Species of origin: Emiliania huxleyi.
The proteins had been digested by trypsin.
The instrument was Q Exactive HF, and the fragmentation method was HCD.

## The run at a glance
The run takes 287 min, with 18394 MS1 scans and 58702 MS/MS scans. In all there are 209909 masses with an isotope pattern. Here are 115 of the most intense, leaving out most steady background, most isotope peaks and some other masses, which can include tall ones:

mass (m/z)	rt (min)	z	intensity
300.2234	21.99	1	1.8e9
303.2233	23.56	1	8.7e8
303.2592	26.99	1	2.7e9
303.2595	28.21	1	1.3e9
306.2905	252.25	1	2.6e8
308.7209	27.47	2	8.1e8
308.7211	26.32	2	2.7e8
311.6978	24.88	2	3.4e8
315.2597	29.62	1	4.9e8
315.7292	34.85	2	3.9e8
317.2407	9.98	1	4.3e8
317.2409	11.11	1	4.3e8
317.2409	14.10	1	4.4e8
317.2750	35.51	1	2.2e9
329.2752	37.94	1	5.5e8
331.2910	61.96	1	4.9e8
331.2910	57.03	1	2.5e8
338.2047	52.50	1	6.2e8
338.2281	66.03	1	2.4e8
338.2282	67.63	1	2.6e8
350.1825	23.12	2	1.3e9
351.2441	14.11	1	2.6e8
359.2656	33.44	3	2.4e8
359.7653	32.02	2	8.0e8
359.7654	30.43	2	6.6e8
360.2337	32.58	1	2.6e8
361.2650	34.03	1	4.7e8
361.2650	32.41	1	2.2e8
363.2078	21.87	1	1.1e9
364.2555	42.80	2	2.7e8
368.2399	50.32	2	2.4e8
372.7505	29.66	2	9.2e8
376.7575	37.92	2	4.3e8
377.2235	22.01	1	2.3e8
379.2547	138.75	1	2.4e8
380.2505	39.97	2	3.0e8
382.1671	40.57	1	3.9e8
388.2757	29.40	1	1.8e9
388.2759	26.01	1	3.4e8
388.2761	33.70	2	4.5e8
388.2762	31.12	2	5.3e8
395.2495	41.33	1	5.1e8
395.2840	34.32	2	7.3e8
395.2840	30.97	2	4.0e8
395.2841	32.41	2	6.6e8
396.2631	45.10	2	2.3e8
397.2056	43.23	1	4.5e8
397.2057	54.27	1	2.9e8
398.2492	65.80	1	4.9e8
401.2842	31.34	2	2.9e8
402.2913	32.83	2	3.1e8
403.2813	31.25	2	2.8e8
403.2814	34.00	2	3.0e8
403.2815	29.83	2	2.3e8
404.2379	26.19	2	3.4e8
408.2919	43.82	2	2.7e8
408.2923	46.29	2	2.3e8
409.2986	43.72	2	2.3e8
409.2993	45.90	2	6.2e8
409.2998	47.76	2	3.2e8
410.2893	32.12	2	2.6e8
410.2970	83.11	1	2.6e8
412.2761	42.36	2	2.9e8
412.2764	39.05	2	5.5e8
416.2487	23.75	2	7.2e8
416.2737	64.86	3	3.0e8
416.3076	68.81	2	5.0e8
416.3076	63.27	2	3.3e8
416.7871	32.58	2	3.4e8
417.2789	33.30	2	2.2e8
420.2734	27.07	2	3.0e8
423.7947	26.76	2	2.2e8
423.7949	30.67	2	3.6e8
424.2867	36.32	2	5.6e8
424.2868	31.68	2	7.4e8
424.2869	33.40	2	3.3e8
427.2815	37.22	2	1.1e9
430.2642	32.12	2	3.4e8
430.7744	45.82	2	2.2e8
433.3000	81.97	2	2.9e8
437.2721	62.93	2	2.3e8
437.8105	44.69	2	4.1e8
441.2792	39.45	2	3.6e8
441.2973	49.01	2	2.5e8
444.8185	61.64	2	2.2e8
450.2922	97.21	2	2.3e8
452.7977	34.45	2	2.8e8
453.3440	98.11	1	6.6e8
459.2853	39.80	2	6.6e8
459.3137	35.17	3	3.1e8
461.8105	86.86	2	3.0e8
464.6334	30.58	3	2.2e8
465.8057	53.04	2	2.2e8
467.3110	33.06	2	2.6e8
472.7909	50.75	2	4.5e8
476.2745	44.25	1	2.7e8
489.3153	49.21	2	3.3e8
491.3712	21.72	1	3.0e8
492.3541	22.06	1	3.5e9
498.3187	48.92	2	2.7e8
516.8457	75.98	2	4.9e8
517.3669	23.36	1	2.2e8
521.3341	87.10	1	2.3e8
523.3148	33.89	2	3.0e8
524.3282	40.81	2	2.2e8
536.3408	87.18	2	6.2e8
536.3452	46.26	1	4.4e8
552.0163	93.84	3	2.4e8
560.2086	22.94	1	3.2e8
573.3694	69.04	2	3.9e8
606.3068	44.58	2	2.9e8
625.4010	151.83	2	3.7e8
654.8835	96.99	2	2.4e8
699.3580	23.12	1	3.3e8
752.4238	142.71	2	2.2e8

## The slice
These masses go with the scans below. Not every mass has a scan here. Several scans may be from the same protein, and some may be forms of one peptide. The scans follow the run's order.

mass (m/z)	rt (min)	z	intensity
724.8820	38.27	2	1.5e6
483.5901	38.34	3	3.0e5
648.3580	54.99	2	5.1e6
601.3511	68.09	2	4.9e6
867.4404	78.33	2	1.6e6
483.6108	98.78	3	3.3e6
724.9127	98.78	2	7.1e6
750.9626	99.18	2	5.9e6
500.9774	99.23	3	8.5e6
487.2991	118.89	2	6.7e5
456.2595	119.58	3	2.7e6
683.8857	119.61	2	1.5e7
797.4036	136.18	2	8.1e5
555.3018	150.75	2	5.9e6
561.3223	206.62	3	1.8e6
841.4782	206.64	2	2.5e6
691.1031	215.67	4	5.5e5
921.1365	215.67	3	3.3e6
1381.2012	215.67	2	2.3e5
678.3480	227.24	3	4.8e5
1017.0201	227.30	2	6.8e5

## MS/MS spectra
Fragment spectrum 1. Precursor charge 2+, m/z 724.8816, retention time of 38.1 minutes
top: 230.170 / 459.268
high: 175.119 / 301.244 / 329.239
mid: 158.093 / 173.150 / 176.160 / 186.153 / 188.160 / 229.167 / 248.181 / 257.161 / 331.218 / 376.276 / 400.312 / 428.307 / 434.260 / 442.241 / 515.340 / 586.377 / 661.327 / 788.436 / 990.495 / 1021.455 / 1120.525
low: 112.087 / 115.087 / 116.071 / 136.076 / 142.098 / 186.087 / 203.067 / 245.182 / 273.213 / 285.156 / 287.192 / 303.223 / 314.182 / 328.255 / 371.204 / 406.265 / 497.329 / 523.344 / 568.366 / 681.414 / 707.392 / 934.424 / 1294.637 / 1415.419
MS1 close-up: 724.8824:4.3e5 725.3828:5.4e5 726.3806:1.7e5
Best candidate: (tmt)-VVSASDSDAGGVR, 0.99
Protein: Prokaryotic-type class I peptide chain release factors domain-containing protein (EHUX00137_LOCUS18569, A0A7S3WDA9)
Fragment assignments: 112.09 immonium R-17, 158.09 y_1-17, 175.12 y_1, 186.09 int. AGG, 203.07 int. SD, 230.17 cleaved tag, 257.16 y_2-17, 285.16 int. AGGV, 301.24 a_1, 314.18 y_3-17, 329.24 b_1, 371.20 y_4-17, 400.31 a_2, 428.31 b_2, 442.24 y_5-17, 459.27 y_5, 497.33 b_3-18, 515.34 b_3, 568.37 b_4-18, 586.38 b_4, 661.33 y_7, 788.44 b_6, 934.42 y_10, 990.50 b_8, 1021.46 y_11, 1120.53 y_12

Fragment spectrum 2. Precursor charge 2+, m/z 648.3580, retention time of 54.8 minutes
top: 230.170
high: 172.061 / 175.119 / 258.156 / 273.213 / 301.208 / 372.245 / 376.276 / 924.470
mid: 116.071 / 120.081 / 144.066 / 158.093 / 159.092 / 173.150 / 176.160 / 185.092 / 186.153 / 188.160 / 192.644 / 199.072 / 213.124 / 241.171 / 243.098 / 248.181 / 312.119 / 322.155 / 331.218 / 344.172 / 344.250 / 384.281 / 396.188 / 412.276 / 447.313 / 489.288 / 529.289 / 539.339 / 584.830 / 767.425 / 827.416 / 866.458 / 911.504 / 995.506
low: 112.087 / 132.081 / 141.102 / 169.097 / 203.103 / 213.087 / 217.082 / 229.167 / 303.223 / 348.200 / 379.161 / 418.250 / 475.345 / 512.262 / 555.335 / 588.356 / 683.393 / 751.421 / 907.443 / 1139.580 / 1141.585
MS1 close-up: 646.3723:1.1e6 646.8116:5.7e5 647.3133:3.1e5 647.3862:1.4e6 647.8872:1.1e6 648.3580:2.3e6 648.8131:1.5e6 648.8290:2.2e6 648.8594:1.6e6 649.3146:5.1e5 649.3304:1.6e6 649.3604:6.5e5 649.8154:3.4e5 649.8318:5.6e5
Best candidate: (tmt)-AAPPSNPAWR, 0.99
Protein: High light inducible protein (EHUX00137_LOCUS12246, A0A6V2P779)
Fragment assignments: 112.09 immonium R-17, 158.09 y_1-17, 159.09 immonium W, 175.12 y_1, 230.17 cleaved tag, 273.21 a_1, 301.21 b_1, 344.17 y_2-17, 344.25 a_2, 372.25 b_2, 396.19 int. PPSN, 512.26 y_4-17, 529.29 y_4, 767.43 b_6, 827.42 y_7, 907.44 y_8-17, 924.47 y_8, 995.51 y_9

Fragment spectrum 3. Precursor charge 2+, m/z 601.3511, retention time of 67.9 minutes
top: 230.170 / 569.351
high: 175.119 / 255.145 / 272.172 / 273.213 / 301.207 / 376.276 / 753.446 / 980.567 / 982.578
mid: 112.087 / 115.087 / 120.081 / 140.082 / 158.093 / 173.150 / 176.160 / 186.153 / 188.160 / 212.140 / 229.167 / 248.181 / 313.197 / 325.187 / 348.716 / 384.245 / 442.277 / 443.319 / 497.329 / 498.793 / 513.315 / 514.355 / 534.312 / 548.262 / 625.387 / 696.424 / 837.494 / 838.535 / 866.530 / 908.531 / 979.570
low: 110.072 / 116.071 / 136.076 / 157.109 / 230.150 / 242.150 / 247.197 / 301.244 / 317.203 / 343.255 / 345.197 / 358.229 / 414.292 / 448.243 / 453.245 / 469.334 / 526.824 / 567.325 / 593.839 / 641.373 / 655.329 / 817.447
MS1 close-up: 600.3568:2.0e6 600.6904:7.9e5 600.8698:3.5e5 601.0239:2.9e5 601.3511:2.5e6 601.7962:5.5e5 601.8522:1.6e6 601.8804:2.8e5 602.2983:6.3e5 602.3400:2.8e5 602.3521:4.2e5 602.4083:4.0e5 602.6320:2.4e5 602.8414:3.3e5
Best candidate: (tmt)-AM(ox)LQAGIPR, 0.99
Protein: Nucleoside-diphosphate kinase (EMIHUDRAFT_239514, R1CLU3)
Fragment assignments: 112.09 immonium R-17, 157.11 y_1-18, 158.09 y_1-17, 175.12 y_1, 230.17 cleaved tag, 242.15 int. AGI, 255.15 y_2-17, 272.17 y_2, 273.21 a_1, 301.21 b_1, 384.25 b_2-64, 442.28 y_4, 448.24 b_2, 497.33 b_3-64, 513.32 y_5, 569.35 precursor-64^2, 625.39 b_4-64, 641.37 y_6, 696.42 b_5-64, 753.45 b_6-64, 817.45 b_6, 837.49 y_8-64, 866.53 b_7-64

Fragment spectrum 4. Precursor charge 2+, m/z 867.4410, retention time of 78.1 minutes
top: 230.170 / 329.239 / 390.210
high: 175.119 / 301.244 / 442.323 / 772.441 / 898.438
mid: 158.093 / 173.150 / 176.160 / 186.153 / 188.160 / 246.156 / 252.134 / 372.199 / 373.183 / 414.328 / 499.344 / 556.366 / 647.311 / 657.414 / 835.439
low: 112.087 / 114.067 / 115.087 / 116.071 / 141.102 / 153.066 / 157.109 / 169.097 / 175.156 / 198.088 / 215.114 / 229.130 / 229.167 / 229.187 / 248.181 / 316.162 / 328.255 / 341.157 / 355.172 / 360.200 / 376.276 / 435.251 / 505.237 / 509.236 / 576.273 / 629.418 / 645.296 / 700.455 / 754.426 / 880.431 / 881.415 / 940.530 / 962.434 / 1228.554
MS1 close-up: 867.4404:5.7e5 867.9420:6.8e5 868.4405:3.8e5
Best candidate: (tmt)-VLGGTDPAM(ox)AADGSAR, 0.99
Protein: Nucleoside-diphosphate kinase (EMIHUDRAFT_239514, R1CLU3)
Fragment assignments: 112.09 immonium R-17, 141.10 int. PA-28, 157.11 y_1-18, 158.09 y_1-17, 169.10 int. PA, 175.12 y_1, 229.13 y_2-17, 230.17 cleaved tag, 246.16 y_2, 301.24 a_1, 316.16 y_3-17, 329.24 b_1, 372.20 y_4-18, 373.18 y_4-17, 390.21 y_4, 414.33 a_2, 442.32 b_2, 499.34 b_3, 505.24 y_5, 556.37 b_4, 576.27 y_6, 629.42 a_5, 647.31 y_7, 657.41 b_5, 754.43 b_6-18, 772.44 b_6, 835.44 precursor-64^2, 898.44 y_10-64, 940.53 b_8, 962.43 y_10, 1228.55 y_14-64

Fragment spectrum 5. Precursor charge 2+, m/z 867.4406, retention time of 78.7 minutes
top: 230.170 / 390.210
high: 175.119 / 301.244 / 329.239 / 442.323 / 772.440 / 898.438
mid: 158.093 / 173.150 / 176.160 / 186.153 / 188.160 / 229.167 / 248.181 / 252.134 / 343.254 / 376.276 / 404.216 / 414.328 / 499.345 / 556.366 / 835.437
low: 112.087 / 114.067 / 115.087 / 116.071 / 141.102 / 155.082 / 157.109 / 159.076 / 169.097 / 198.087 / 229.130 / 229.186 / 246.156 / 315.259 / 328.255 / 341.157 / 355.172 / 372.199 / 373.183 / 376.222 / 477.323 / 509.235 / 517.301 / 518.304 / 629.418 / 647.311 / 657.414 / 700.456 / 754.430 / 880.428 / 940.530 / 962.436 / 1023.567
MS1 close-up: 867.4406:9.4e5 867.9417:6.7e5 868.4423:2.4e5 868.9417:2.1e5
The same precursor as scan 4. The peaks in common include scan 4's b_5, b_6, b_8, y_1, y_2, y_4, y_7 and y_10.
Best candidate: (tmt)-VLGGTDPAM(ox)AADGSAR, 0.99
Protein: Nucleoside-diphosphate kinase (EMIHUDRAFT_239514, R1CLU3)
Fragment assignments: 112.09 immonium R-17, 141.10 int. PA-28, 157.11 y_1-18, 158.09 y_1-17, 159.08 int. GT, 169.10 int. PA, 175.12 y_1, 229.13 y_2-17, 230.17 cleaved tag, 246.16 y_2, 301.24 a_1, 329.24 b_1, 372.20 y_4-18, 373.18 y_4-17, 390.21 y_4, 414.33 a_2, 442.32 b_2, 499.35 b_3, 556.37 b_4, 629.42 a_5, 647.31 y_7, 657.41 b_5, 754.43 b_6-18, 772.44 b_6, 835.44 precursor-64^2, 898.44 y_10-64, 940.53 b_8, 962.44 y_10, 1023.57 b_9-64

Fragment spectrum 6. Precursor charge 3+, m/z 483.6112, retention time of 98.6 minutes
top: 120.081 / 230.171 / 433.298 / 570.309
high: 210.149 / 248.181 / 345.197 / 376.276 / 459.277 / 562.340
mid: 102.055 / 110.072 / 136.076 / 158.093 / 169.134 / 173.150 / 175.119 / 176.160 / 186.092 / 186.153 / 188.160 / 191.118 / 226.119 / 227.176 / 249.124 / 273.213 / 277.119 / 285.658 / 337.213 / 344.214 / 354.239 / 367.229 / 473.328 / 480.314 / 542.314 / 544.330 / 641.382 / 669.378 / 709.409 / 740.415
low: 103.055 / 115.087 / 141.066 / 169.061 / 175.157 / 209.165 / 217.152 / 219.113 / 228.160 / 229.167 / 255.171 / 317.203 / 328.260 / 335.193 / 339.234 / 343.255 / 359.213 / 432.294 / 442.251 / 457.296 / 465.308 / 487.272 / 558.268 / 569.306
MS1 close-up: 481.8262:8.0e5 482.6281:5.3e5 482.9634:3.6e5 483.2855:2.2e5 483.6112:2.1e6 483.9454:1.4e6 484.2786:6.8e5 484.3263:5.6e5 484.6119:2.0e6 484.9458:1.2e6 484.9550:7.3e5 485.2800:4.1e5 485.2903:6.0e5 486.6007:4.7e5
Best candidate: (tmt)-DPQVAFEGK(tmt), 0.99
Protein: Nucleoside-diphosphate kinase (EMIHUDRAFT_239514, R1CLU3)
Fragment assignments: 102.06 immonium E, 120.08 immonium F, 191.12 int. AF-28, 217.15 y_2^2, 219.11 int. AF, 226.12 int. PQ, 230.17 cleaved tag, 249.12 int. FE-28, 277.12 int. FE, 317.20 a_1, 345.20 b_1, 376.28 y_1, 433.30 y_2, 442.25 b_2, 542.31 a_3, 544.33 y_3-18, 562.34 y_3, 570.31 b_3, 641.38 a_4, 669.38 b_4, 709.41 y_4, 740.42 b_5

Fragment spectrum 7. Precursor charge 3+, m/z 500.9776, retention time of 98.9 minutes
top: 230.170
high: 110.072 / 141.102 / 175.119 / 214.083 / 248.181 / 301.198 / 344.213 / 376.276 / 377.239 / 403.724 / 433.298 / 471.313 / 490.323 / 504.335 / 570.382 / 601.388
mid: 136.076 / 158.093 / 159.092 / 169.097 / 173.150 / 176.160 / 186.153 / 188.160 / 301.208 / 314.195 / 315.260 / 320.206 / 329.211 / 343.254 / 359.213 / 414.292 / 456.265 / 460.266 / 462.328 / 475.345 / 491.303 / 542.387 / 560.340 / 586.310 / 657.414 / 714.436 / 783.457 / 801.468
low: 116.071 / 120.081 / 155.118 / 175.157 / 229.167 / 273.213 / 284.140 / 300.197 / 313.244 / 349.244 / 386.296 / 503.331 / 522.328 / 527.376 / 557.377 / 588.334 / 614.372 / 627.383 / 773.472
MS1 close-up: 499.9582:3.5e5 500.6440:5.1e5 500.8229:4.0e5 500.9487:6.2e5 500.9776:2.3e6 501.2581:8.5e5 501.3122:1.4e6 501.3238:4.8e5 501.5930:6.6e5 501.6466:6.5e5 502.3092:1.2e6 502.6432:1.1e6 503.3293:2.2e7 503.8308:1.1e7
Best candidate: (tmt)-IAGVSGSVPAGK(tmt), 0.99
Protein: Nucleoside-diphosphate kinase (EMIHUDRAFT_239514, R1CLU3)
Fragment assignments: 230.17 cleaved tag, 301.20 y_4^2, 315.26 a_1, 343.25 b_1, 376.28 y_1, 386.30 a_2, 414.29 b_2, 433.30 y_2, 471.31 b_3, 504.34 y_3, 542.39 a_4, 570.38 b_4, 601.39 y_4, 657.41 b_5, 714.44 b_6, 773.47 a_7, 783.46 b_7-18, 801.47 b_7

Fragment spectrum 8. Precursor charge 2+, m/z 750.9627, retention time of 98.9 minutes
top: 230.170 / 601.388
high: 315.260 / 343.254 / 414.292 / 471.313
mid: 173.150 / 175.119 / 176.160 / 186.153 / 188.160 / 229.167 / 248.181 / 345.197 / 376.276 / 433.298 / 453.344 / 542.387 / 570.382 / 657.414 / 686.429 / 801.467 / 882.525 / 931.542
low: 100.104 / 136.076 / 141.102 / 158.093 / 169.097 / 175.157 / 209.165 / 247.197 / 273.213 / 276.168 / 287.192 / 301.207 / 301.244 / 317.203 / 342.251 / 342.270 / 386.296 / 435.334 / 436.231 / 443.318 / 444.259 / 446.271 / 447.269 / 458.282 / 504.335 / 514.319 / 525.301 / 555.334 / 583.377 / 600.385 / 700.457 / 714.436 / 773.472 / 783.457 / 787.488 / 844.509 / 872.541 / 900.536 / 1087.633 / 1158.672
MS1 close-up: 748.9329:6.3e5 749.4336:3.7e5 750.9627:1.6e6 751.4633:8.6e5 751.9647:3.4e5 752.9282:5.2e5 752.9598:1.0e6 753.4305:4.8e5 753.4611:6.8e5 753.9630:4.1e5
Same neutral mass as scan 7, in a different charge state and at about the same time. Recurring here: scan 7's b_4, b_5, b_6, b_7, y_1, y_2, y_3 and y_4.
Best candidate: (tmt)-IAGVSGSVPAGK(tmt), 0.99
Protein: Nucleoside-diphosphate kinase (EMIHUDRAFT_239514, R1CLU3)
Fragment assignments: 141.10 int. PA-28, 169.10 int. PA, 230.17 cleaved tag, 315.26 a_1, 343.25 b_1, 376.28 y_1, 386.30 a_2, 414.29 b_2, 433.30 y_2, 443.32 a_3, 471.31 b_3, 504.34 y_3, 542.39 a_4, 570.38 b_4, 583.38 y_4-18, 601.39 y_4, 657.41 b_5, 700.46 y_5, 714.44 b_6, 773.47 a_7, 783.46 b_7-18, 787.49 y_6, 801.47 b_7, 844.51 y_7, 872.54 a_8, 882.53 b_8-18, 900.54 b_8, 931.54 y_8, 1087.63 y_10, 1158.67 y_11

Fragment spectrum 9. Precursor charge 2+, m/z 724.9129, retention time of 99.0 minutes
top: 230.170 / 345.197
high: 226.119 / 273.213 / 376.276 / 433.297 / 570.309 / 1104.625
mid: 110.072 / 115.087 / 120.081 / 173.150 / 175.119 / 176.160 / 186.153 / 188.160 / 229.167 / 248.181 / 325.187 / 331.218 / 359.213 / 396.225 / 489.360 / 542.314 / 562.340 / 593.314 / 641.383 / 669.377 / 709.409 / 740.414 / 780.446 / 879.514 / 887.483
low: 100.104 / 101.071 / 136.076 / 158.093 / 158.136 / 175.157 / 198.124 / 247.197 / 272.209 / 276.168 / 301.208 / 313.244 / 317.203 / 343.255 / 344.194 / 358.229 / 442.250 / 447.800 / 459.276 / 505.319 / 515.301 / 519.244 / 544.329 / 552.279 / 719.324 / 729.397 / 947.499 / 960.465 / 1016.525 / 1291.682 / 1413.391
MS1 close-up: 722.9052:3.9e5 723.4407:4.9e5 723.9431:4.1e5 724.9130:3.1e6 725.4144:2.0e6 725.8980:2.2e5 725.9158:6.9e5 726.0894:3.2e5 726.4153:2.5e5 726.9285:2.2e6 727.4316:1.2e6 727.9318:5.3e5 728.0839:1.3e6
Same neutral mass as scan 6, at another charge and at about the same time. Shared peaks include scan 6's b_2, b_3, b_4, b_5, y_1, y_2, y_3 and y_4.
Best candidate: (tmt)-DPQVAFEGK(tmt), 0.99
Protein: Nucleoside-diphosphate kinase (EMIHUDRAFT_239514, R1CLU3)
Fragment assignments: 101.07 immonium Q, 120.08 immonium F, 198.12 int. PQ-28, 226.12 int. PQ, 230.17 cleaved tag, 317.20 a_1, 325.19 int. PQV, 345.20 b_1, 376.28 y_1, 396.23 int. PQVA, 433.30 y_2, 442.25 b_2, 542.31 a_3, 544.33 y_3-18, 562.34 y_3, 570.31 b_3, 641.38 a_4, 669.38 b_4, 709.41 y_4, 740.41 b_5, 780.45 y_5, 879.51 y_6, 887.48 b_6, 1016.53 b_7, 1104.63 y_8

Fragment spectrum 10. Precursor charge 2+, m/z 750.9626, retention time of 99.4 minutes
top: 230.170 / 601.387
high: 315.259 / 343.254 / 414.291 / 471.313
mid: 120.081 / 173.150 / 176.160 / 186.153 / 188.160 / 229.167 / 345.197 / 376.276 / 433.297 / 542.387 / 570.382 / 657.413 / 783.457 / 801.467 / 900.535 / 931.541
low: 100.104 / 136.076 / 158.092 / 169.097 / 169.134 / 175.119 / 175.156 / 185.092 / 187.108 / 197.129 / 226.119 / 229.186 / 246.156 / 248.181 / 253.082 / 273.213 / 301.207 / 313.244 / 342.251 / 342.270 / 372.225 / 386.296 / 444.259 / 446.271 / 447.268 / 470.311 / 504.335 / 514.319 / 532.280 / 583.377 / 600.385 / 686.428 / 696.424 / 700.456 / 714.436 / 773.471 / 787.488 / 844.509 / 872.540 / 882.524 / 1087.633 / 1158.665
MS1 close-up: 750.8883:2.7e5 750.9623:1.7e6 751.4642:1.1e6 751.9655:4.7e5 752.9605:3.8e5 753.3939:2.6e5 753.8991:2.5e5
The same precursor as scan 8. The peaks in common include that scan's y_3, y_4, y_5, y_6, y_7, y_8, y_10 and y_11.
Best candidate: (tmt)-IAGVSGSVPAGK(tmt), 0.99
Protein: Nucleoside-diphosphate kinase (EMIHUDRAFT_239514, R1CLU3)
Fragment assignments: 169.10 int. PA, 169.13 int. VP-28, 187.11 int. VS, 197.13 int. VP, 226.12 int. PAG, 230.17 cleaved tag, 315.26 a_1, 343.25 b_1, 376.28 y_1, 386.30 a_2, 414.29 b_2, 433.30 y_2, 471.31 b_3, 504.34 y_3, 542.39 a_4, 570.38 b_4, 583.38 y_4-18, 601.39 y_4, 657.41 b_5, 696.42 b_6-18, 700.46 y_5, 714.44 b_6, 773.47 a_7, 783.46 b_7-18, 787.49 y_6, 801.47 b_7, 844.51 y_7, 872.54 a_8, 882.52 b_8-18, 900.54 b_8, 931.54 y_8, 1087.63 y_10, 1158.67 y_11

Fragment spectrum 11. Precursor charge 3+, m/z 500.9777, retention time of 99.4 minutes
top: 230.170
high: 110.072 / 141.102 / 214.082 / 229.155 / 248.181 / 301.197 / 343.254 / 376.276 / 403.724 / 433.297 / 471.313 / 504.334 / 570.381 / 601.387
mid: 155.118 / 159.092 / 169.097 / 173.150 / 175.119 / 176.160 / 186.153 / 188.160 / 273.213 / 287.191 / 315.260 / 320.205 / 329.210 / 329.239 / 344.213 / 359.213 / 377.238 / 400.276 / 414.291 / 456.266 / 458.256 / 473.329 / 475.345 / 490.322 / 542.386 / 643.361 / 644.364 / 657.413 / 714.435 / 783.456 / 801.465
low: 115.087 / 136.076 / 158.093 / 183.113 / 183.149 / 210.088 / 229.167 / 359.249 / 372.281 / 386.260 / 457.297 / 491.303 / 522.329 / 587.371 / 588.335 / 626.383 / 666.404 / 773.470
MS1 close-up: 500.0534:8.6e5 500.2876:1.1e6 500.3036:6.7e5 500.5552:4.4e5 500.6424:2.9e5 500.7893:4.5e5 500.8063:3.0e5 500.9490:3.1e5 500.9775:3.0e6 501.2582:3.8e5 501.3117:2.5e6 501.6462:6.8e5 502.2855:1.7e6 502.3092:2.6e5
The same precursor as scan 7. Shared peaks include scan 7's b_5, b_6, b_7, y_1, y_2, y_3, y_4 and y_4^2.
Best candidate: (tmt)-IAGVSGSVPAGK(tmt), 0.99
Protein: Nucleoside-diphosphate kinase (EMIHUDRAFT_239514, R1CLU3)
Fragment assignments: 230.17 cleaved tag, 301.20 y_4^2, 315.26 a_1, 343.25 b_1, 359.25 y_1-17, 376.28 y_1, 414.29 b_2, 433.30 y_2, 471.31 b_3, 504.33 y_3, 542.39 a_4, 570.38 b_4, 601.39 y_4, 657.41 b_5, 714.44 b_6, 773.47 a_7, 783.46 b_7-18, 801.47 b_7

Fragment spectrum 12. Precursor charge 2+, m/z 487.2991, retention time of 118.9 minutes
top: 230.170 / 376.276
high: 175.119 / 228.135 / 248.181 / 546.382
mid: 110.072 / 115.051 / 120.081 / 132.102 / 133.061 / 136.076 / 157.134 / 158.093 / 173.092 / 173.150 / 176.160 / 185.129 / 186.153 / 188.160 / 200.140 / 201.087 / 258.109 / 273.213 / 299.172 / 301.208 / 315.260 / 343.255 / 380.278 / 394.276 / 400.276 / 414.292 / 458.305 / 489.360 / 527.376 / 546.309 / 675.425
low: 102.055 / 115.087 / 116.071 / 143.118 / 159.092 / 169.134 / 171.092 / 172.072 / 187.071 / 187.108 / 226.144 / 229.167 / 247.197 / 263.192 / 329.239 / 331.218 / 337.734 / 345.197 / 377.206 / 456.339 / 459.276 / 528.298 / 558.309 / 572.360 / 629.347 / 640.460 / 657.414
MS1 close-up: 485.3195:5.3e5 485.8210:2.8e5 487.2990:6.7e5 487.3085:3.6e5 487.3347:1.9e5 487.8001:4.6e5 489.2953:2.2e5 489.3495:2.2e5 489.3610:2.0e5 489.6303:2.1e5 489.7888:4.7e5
Best candidate: no peptide assigned

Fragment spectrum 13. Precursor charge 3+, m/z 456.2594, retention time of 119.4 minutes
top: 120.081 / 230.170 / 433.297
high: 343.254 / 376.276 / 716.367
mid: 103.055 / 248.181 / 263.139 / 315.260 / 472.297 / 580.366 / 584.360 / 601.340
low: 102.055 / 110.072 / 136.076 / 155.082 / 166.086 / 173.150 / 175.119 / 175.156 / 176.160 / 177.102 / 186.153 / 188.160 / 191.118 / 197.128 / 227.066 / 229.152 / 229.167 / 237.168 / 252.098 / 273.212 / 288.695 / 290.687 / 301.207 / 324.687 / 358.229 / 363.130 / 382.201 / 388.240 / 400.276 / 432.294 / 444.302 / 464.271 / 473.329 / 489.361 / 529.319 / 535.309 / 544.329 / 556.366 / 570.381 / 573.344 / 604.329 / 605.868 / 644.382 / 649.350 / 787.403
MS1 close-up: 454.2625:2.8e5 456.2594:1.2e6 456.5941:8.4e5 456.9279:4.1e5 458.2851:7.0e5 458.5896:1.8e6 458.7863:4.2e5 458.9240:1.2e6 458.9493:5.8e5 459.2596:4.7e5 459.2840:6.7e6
Best candidate: (tmt)-LEEDAFGK(tmt), 0.99
Protein: Nucleoside-diphosphate kinase (EMIHUDRAFT_239514, R1CLU3)
Fragment assignments: 102.06 immonium E, 120.08 immonium F, 230.17 cleaved tag, 290.69 y_3^2, 315.26 a_1, 343.25 b_1, 376.28 y_1, 433.30 y_2, 444.30 a_2, 472.30 b_2, 573.34 a_3, 580.37 y_3, 601.34 b_3, 716.37 b_4, 787.40 b_5

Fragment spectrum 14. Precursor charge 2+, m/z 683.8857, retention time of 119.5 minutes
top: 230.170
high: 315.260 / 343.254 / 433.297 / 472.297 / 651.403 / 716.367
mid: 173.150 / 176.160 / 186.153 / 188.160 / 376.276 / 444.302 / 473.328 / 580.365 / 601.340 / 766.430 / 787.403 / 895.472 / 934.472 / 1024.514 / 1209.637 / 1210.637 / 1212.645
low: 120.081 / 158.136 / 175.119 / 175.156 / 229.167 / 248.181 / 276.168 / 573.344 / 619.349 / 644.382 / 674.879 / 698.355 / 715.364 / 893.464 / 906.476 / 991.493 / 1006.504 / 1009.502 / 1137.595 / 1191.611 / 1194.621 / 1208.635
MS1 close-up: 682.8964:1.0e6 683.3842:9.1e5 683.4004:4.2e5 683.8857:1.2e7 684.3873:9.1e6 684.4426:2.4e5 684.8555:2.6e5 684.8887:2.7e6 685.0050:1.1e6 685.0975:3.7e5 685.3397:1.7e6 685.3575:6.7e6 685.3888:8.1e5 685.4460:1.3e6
Same neutral mass as scan 13, in a different charge state and at about the same time. Recurring here: that scan's b_1, b_2, b_3, b_4, b_5, y_1, y_2 and y_3.
Best candidate: (tmt)-LEEDAFGK(tmt), 0.99
Protein: Nucleoside-diphosphate kinase (EMIHUDRAFT_239514, R1CLU3)
Fragment assignments: 120.08 immonium F, 230.17 cleaved tag, 315.26 a_1, 343.25 b_1, 376.28 y_1, 433.30 y_2, 444.30 a_2, 472.30 b_2, 573.34 a_3, 580.37 y_3, 601.34 b_3, 651.40 y_4, 674.88 precursor-18^2, 698.36 b_4-18, 716.37 b_4, 766.43 y_5, 787.40 b_5, 895.47 y_6, 906.48 a_6, 934.47 b_6, 991.49 b_7, 1006.50 y_7-18, 1024.51 y_7

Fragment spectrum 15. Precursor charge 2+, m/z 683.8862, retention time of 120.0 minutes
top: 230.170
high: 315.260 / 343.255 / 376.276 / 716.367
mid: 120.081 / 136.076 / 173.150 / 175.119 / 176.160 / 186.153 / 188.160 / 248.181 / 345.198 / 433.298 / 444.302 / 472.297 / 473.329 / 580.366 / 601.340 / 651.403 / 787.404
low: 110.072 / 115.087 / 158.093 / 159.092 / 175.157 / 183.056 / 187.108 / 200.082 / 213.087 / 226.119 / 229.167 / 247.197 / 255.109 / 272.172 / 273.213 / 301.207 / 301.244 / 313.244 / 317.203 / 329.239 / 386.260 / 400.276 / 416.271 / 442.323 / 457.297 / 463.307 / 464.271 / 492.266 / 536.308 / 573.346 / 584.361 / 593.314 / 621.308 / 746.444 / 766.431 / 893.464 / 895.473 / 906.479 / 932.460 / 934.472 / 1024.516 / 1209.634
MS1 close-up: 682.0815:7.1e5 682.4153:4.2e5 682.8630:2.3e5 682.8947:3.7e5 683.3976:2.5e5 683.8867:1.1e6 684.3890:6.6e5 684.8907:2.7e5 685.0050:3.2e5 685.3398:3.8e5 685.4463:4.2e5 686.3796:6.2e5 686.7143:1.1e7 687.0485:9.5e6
Same precursor as scan 14. Recurring here: scan 14's b_6, y_1, y_2, y_3, y_4, y_5, y_6 and y_7.
Best candidate: (tmt)-LEEDAFGK(tmt), 0.99
Protein: Nucleoside-diphosphate kinase (EMIHUDRAFT_239514, R1CLU3)
Fragment assignments: 120.08 immonium F, 230.17 cleaved tag, 315.26 a_1, 343.26 b_1, 376.28 y_1, 416.27 y_2-17, 433.30 y_2, 444.30 a_2, 472.30 b_2, 573.35 a_3, 580.37 y_3, 601.34 b_3, 651.40 y_4, 716.37 b_4, 766.43 y_5, 787.40 b_5, 895.47 y_6, 906.48 a_6, 934.47 b_6, 1024.52 y_7

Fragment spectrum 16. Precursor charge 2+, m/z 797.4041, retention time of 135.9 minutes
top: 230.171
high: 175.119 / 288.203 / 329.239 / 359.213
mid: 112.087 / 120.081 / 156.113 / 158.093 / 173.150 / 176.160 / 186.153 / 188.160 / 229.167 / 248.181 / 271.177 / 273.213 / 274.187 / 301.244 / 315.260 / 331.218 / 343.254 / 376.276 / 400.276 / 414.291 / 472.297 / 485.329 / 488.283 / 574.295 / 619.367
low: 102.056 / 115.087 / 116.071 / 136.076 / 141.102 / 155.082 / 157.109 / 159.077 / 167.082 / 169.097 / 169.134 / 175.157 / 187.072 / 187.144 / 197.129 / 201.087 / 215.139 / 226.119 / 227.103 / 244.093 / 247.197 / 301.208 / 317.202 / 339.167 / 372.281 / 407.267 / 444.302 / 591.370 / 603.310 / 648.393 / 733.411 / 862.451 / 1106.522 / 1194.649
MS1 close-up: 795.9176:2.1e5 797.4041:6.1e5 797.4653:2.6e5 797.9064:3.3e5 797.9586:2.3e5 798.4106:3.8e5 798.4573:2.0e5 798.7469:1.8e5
Best candidate: (tmt)-ELFNEEDAELR, 0.99
Protein: Prokaryotic-type class I peptide chain release factors domain-containing protein (EHUX00137_LOCUS18569, A0A7S3WDA9)
Fragment assignments: 102.06 immonium E, 112.09 immonium R-17, 120.08 immonium F, 157.11 y_1-18, 158.09 y_1-17, 175.12 y_1, 230.17 cleaved tag, 271.18 y_2-17, 288.20 y_2, 331.22 a_1, 359.21 b_1, 444.30 a_2, 472.30 b_2, 488.28 y_4, 591.37 a_3, 603.31 y_5, 619.37 b_3, 733.41 b_4, 862.45 b_5, 1106.52 b_7

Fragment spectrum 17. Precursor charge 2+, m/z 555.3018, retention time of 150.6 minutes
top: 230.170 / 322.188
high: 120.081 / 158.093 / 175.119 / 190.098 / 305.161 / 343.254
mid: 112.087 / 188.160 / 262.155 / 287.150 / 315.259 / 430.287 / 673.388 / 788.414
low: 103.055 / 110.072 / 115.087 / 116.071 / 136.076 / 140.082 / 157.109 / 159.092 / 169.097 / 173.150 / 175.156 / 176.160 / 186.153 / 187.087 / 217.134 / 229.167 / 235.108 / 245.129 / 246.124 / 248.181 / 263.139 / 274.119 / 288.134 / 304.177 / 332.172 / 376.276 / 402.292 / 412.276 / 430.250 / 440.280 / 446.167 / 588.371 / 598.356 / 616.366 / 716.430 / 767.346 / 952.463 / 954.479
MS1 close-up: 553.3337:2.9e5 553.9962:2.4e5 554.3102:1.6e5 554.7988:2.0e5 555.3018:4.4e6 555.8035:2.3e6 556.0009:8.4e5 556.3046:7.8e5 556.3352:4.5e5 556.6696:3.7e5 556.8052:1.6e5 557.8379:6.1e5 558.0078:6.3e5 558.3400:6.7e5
Best candidate: (tmt)-LSWGDFR, 0.80
Protein: Nucleoside-diphosphate kinase (EMIHUDRAFT_239514, R1CLU3), if the peptide is right
Fragment assignments: 112.09 immonium R-17, 120.08 immonium F, 157.11 y_1-18, 158.09 y_1-17, 159.09 immonium W, 175.12 y_1, 230.17 cleaved tag, 246.12 int. SW-28, 274.12 int. SW, 304.18 y_2-18, 305.16 y_2-17, 315.26 a_1, 322.19 y_2, 343.25 b_1, 402.29 a_2, 412.28 b_2-18, 430.29 b_2, 446.17 int. SWGD, 588.37 a_3, 598.36 b_3-18, 616.37 b_3, 673.39 b_4, 767.35 y_6, 788.41 b_5

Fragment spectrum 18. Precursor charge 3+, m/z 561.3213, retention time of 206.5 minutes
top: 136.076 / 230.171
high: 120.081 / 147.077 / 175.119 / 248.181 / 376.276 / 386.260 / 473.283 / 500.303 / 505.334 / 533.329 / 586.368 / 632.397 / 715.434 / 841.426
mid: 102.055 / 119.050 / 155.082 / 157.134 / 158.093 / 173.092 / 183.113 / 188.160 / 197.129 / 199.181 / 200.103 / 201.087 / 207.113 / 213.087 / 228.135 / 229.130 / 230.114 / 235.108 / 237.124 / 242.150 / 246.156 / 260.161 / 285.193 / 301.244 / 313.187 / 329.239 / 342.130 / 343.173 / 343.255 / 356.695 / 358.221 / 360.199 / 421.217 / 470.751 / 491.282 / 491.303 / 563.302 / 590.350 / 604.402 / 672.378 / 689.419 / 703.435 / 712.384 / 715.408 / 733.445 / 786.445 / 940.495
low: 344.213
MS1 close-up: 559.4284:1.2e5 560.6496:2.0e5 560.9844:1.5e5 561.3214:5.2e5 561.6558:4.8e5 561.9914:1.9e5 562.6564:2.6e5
Best candidate: (tmt)-VGFVTYAELLNAR, 0.99
Protein: High light inducible protein (EHUX00137_LOCUS12246, A0A6V2P779)
Fragment assignments: 102.06 immonium E, 120.08 immonium F, 136.08 immonium Y, 158.09 y_1-17, 173.09 int. AE-28, 175.12 y_1, 201.09 int. AE, 207.11 int. YA-28, 228.14 int. LN, 229.13 y_2-17, 230.17 cleaved tag, 235.11 int. YA, 246.16 y_2, 301.24 a_1, 329.24 b_1, 343.17 y_3-17, 360.20 y_3, 386.26 b_2, 473.28 y_4, 505.33 a_3, 533.33 b_3, 586.37 y_5, 604.40 a_4, 632.40 b_4, 715.41 y_6, 715.43 b_5-18, 733.45 b_5, 786.45 y_7

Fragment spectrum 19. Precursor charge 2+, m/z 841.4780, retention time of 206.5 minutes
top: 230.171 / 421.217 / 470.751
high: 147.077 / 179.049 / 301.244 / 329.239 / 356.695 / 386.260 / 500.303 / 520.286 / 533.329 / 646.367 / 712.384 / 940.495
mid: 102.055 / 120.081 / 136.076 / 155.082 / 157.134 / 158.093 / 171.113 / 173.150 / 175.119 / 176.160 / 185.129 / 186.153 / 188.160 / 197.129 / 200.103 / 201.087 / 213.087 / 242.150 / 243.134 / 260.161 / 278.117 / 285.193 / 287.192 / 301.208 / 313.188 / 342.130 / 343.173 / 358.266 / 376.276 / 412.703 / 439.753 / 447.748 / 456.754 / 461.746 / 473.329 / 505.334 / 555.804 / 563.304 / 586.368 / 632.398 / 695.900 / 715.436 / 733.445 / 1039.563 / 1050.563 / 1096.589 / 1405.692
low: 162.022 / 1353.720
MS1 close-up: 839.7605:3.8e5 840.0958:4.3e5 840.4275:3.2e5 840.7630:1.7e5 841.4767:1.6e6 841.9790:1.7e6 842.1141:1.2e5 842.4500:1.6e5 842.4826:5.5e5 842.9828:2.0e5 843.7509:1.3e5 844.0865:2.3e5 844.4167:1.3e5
Same neutral mass as scan 18, in a different charge state and at about the same time. Shared peaks include that scan's b_1, b_2, b_3, b_4, b_5, y_1 and y_5.
Best candidate: (tmt)-VGFVTYAELLNAR, 0.99
Protein: High light inducible protein (EHUX00137_LOCUS12246, A0A6V2P779)
Fragment assignments: 102.06 immonium E, 120.08 immonium F, 136.08 immonium Y, 158.09 y_1-17, 175.12 y_1, 230.17 cleaved tag, 301.24 a_1, 329.24 b_1, 343.17 y_3-17, 358.27 a_2, 386.26 b_2, 505.33 a_3, 533.33 b_3, 586.37 y_5, 632.40 b_4, 715.44 b_5-18, 733.45 b_5, 1050.56 y_9, 1096.59 b_8, 1353.72 y_12

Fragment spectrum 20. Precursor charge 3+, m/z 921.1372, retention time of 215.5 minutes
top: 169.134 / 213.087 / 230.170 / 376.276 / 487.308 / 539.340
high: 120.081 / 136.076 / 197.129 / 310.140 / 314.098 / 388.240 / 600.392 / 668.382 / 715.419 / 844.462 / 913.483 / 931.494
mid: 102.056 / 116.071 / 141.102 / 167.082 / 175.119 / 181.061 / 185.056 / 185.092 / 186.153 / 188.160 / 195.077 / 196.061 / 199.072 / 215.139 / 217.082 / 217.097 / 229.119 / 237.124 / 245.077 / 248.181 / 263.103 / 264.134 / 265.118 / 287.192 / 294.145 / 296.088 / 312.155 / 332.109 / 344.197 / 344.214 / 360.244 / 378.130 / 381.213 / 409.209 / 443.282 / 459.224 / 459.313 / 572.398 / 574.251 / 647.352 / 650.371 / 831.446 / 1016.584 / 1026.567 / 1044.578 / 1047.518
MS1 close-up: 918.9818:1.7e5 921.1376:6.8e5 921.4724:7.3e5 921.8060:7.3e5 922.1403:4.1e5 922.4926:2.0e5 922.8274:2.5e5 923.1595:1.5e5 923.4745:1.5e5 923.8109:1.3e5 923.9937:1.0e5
Best candidate: (tmt)-GTVLDESLPDPVFDDTYEYK(tmt), 0.99
Protein: High light inducible protein (EHUX00137_LOCUS12246, A0A6V2P779)
Fragment assignments: 102.06 immonium E, 120.08 immonium F, 136.08 immonium Y, 169.13 int. PV-28, 185.09 int. PD-28, 197.13 int. PV, 199.07 int. ES-18, 213.09 int. PD, 217.08 int. ES, 229.12 int. LD, 230.17 cleaved tag, 237.12 int. TY-28, 245.08 int. DE, 263.10 int. FD, 265.12 int. TY, 287.19 b_1, 310.14 int. PDP, 312.16 int. DPV, 314.10 int. DES-18, 332.11 int. DES, 344.20 int. PVF, 360.24 a_2, 376.28 y_1, 378.13 int. FDD, 388.24 b_2, 409.21 int. PDPV, 459.22 int. DPVF, 459.31 a_3, 487.31 b_3, 539.34 y_2, 572.40 a_4, 574.25 int. PVFDD, 600.39 b_4, 650.37 y_3-18, 668.38 y_3, 715.42 b_5, 831.45 y_4, 844.46 b_6, 913.48 b_7-18, 931.49 b_7, 1016.58 a_8, 1026.57 b_8-18, 1044.58 b_8, 1047.52 y_6

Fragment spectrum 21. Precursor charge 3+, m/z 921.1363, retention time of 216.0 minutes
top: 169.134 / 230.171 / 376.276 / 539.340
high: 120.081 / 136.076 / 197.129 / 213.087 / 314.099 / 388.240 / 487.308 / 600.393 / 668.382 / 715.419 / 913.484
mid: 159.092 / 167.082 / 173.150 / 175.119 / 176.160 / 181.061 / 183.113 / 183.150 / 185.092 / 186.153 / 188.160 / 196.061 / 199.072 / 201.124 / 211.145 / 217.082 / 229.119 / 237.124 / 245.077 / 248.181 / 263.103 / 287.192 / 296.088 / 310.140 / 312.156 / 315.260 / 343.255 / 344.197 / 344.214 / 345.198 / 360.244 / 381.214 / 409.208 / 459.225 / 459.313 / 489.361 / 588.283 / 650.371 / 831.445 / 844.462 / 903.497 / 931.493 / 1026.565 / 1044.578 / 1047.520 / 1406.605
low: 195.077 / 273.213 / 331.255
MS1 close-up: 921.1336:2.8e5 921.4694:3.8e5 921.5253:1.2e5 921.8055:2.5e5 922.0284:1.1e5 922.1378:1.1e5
The same precursor as scan 20. Recurring here: scan 20's b_6, b_7, b_8, y_1, y_2, y_3, y_4 and y_6.
Best candidate: (tmt)-GTVLDESLPDPVFDDTYEYK(tmt), 0.99
Protein: High light inducible protein (EHUX00137_LOCUS12246, A0A6V2P779)
Fragment assignments: 120.08 immonium F, 136.08 immonium Y, 169.13 int. PV-28, 183.11 int. TV-18, 183.15 int. LP-28, 185.09 int. PD-28, 197.13 int. PV, 199.07 int. ES-18, 201.12 int. TV, 211.15 int. LP, 213.09 int. PD, 217.08 int. ES, 229.12 int. LD, 230.17 cleaved tag, 245.08 int. DE, 263.10 int. FD, 287.19 b_1, 310.14 int. PDP, 312.16 int. DPV, 344.20 int. PVF, 360.24 a_2, 376.28 y_1, 388.24 b_2, 409.21 int. PDPV, 459.23 int. DPVF, 459.31 a_3, 487.31 b_3, 539.34 y_2, 600.39 b_4, 650.37 y_3-18, 668.38 y_3, 715.42 b_5, 831.45 y_4, 844.46 b_6, 903.50 a_7, 913.48 b_7-18, 931.49 b_7, 1026.57 b_8-18, 1044.58 b_8, 1047.52 y_6

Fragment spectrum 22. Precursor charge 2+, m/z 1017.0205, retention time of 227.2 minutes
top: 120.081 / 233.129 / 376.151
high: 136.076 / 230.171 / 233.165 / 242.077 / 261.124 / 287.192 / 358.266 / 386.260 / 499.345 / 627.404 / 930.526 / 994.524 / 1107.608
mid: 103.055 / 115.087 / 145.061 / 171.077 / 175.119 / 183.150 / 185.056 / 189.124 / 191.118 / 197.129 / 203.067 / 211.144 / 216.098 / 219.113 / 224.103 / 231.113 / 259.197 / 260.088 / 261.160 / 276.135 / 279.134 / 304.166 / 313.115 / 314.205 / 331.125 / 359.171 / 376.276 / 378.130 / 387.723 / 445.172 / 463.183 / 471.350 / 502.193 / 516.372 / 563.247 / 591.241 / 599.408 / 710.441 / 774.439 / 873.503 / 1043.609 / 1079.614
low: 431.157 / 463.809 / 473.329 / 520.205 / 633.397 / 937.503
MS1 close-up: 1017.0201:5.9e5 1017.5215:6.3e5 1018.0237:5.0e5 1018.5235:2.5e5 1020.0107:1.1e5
Best candidate: (tmt)-GVLQM(ox)YGLPYDSGAFLG, 0.99
Protein: High light inducible protein (EHUX00137_LOCUS12246, A0A6V2P779)
Fragment assignments: 120.08 immonium F, 136.08 immonium Y, 189.12 y_2, 216.10 int. SGA, 230.17 cleaved tag, 242.08 int. DSG-18, 259.20 a_1, 260.09 int. DSG, 276.14 int. GAF, 287.19 b_1, 331.13 int. DSGA, 358.27 a_2, 376.15 int. PYD, 386.26 b_2, 463.18 int. PYDS, 471.35 a_3, 499.35 b_3, 520.21 int. PYDSG, 591.24 int. PYDSGA, 599.41 a_4, 627.40 b_4, 710.44 b_5-64, 774.44 b_5, 873.50 b_6-64, 930.53 b_7-64, 937.50 b_6, 994.52 b_7, 1043.61 b_8-64, 1079.61 a_8, 1107.61 b_8

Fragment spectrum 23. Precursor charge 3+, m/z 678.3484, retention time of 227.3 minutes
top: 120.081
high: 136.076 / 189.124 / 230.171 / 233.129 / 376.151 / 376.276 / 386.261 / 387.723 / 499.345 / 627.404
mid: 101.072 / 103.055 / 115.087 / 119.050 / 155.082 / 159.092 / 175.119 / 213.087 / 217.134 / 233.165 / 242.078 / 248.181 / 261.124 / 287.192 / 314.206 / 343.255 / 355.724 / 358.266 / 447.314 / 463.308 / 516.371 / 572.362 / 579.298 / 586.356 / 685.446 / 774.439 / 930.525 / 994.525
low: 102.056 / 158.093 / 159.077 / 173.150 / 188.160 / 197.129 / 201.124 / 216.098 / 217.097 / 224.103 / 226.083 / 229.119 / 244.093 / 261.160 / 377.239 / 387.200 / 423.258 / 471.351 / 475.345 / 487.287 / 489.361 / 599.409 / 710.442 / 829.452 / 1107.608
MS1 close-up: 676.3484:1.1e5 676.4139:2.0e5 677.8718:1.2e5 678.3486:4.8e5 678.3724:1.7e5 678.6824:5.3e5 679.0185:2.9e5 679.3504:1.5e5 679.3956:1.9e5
The same neutral mass as scan 22, at another charge and at about the same time. The peaks in common include scan 22's b_1, b_2, b_3, b_4, b_5, b_7, b_8 and y_2.
Best candidate: (tmt)-GVLQM(ox)YGLPYDSGAFLG, 0.99
Protein: High light inducible protein (EHUX00137_LOCUS12246, A0A6V2P779)
Fragment assignments: 101.07 immonium Q, 120.08 immonium F, 136.08 immonium Y, 189.12 y_2, 216.10 int. SGA, 230.17 cleaved tag, 233.13 int. PY-28, 233.17 int. FL-28, 261.12 int. PY, 261.16 int. FL, 287.19 b_1, 358.27 a_2, 376.15 int. PYD, 386.26 b_2, 471.35 a_3, 499.35 b_3, 599.41 a_4, 627.40 b_4, 710.44 b_5-64, 774.44 b_5, 930.53 b_7-64, 994.53 b_7, 1107.61 b_8

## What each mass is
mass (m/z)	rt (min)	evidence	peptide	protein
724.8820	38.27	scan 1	(tmt)-VVSASDSDAGGVR	Prokaryotic-type class I peptide chain release factors domain-containing protein (A0A7S3WDA9)
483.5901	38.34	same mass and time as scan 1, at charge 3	(tmt)-VVSASDSDAGGVR	Prokaryotic-type class I peptide chain release factors domain-containing protein (A0A7S3WDA9)
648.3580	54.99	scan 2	(tmt)-AAPPSNPAWR	High light inducible protein (A0A6V2P779)
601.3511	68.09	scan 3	(tmt)-AM(ox)LQAGIPR	Nucleoside-diphosphate kinase (R1CLU3)
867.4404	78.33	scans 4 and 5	(tmt)-VLGGTDPAM(ox)AADGSAR	Nucleoside-diphosphate kinase (R1CLU3)
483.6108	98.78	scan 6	(tmt)-DPQVAFEGK(tmt)	Nucleoside-diphosphate kinase (R1CLU3)
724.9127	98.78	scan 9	(tmt)-DPQVAFEGK(tmt)	Nucleoside-diphosphate kinase (R1CLU3)
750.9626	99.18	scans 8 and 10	(tmt)-IAGVSGSVPAGK(tmt)	Nucleoside-diphosphate kinase (R1CLU3)
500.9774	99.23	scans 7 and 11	(tmt)-IAGVSGSVPAGK(tmt)	Nucleoside-diphosphate kinase (R1CLU3)
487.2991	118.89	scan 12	no label	-
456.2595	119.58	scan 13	(tmt)-LEEDAFGK(tmt)	Nucleoside-diphosphate kinase (R1CLU3)
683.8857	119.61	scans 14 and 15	(tmt)-LEEDAFGK(tmt)	Nucleoside-diphosphate kinase (R1CLU3)
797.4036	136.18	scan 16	(tmt)-ELFNEEDAELR	Prokaryotic-type class I peptide chain release factors domain-containing protein (A0A7S3WDA9)
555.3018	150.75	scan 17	(tmt)-LSWGDFR (uncertain)	Nucleoside-diphosphate kinase (R1CLU3), if the peptide is right
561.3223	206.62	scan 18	(tmt)-VGFVTYAELLNAR	High light inducible protein (A0A6V2P779)
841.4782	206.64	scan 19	(tmt)-VGFVTYAELLNAR	High light inducible protein (A0A6V2P779)
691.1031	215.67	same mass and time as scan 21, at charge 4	(tmt)-GTVLDESLPDPVFDDTYEYK(tmt)	High light inducible protein (A0A6V2P779)
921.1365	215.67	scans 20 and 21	(tmt)-GTVLDESLPDPVFDDTYEYK(tmt)	High light inducible protein (A0A6V2P779)
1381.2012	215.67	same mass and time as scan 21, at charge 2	(tmt)-GTVLDESLPDPVFDDTYEYK(tmt)	High light inducible protein (A0A6V2P779)
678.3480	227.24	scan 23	(tmt)-GVLQM(ox)YGLPYDSGAFLG	High light inducible protein (A0A6V2P779)
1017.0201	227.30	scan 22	(tmt)-GVLQM(ox)YGLPYDSGAFLG	High light inducible protein (A0A6V2P779)

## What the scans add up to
- Scans 1 and 16: 2 peptides of Prokaryotic-type class I peptide chain release factors domain-containing protein (EHUX00137_LOCUS18569, A0A7S3WDA9). These scans cover residues 145-155 and 228-240 of its 465 residues.
- Scans 2, 18, 19, 20, 21, 22 and 23: 4 peptides of High light inducible protein (EHUX00137_LOCUS12246, A0A6V2P779). These scans cover residues 73-102, 107-119 and 138-154 of its 154 residues.
- Scans 3, 4, 5, 6, 7, 8, 9, 10, 11, 13, 14 and 15: 5 peptides of Nucleoside-diphosphate kinase (EMIHUDRAFT_239514, R1CLU3). These scans cover residues 62-77, 121-137, 146-154 and 177-188 of its 317 residues. Scan 17 may belong here too.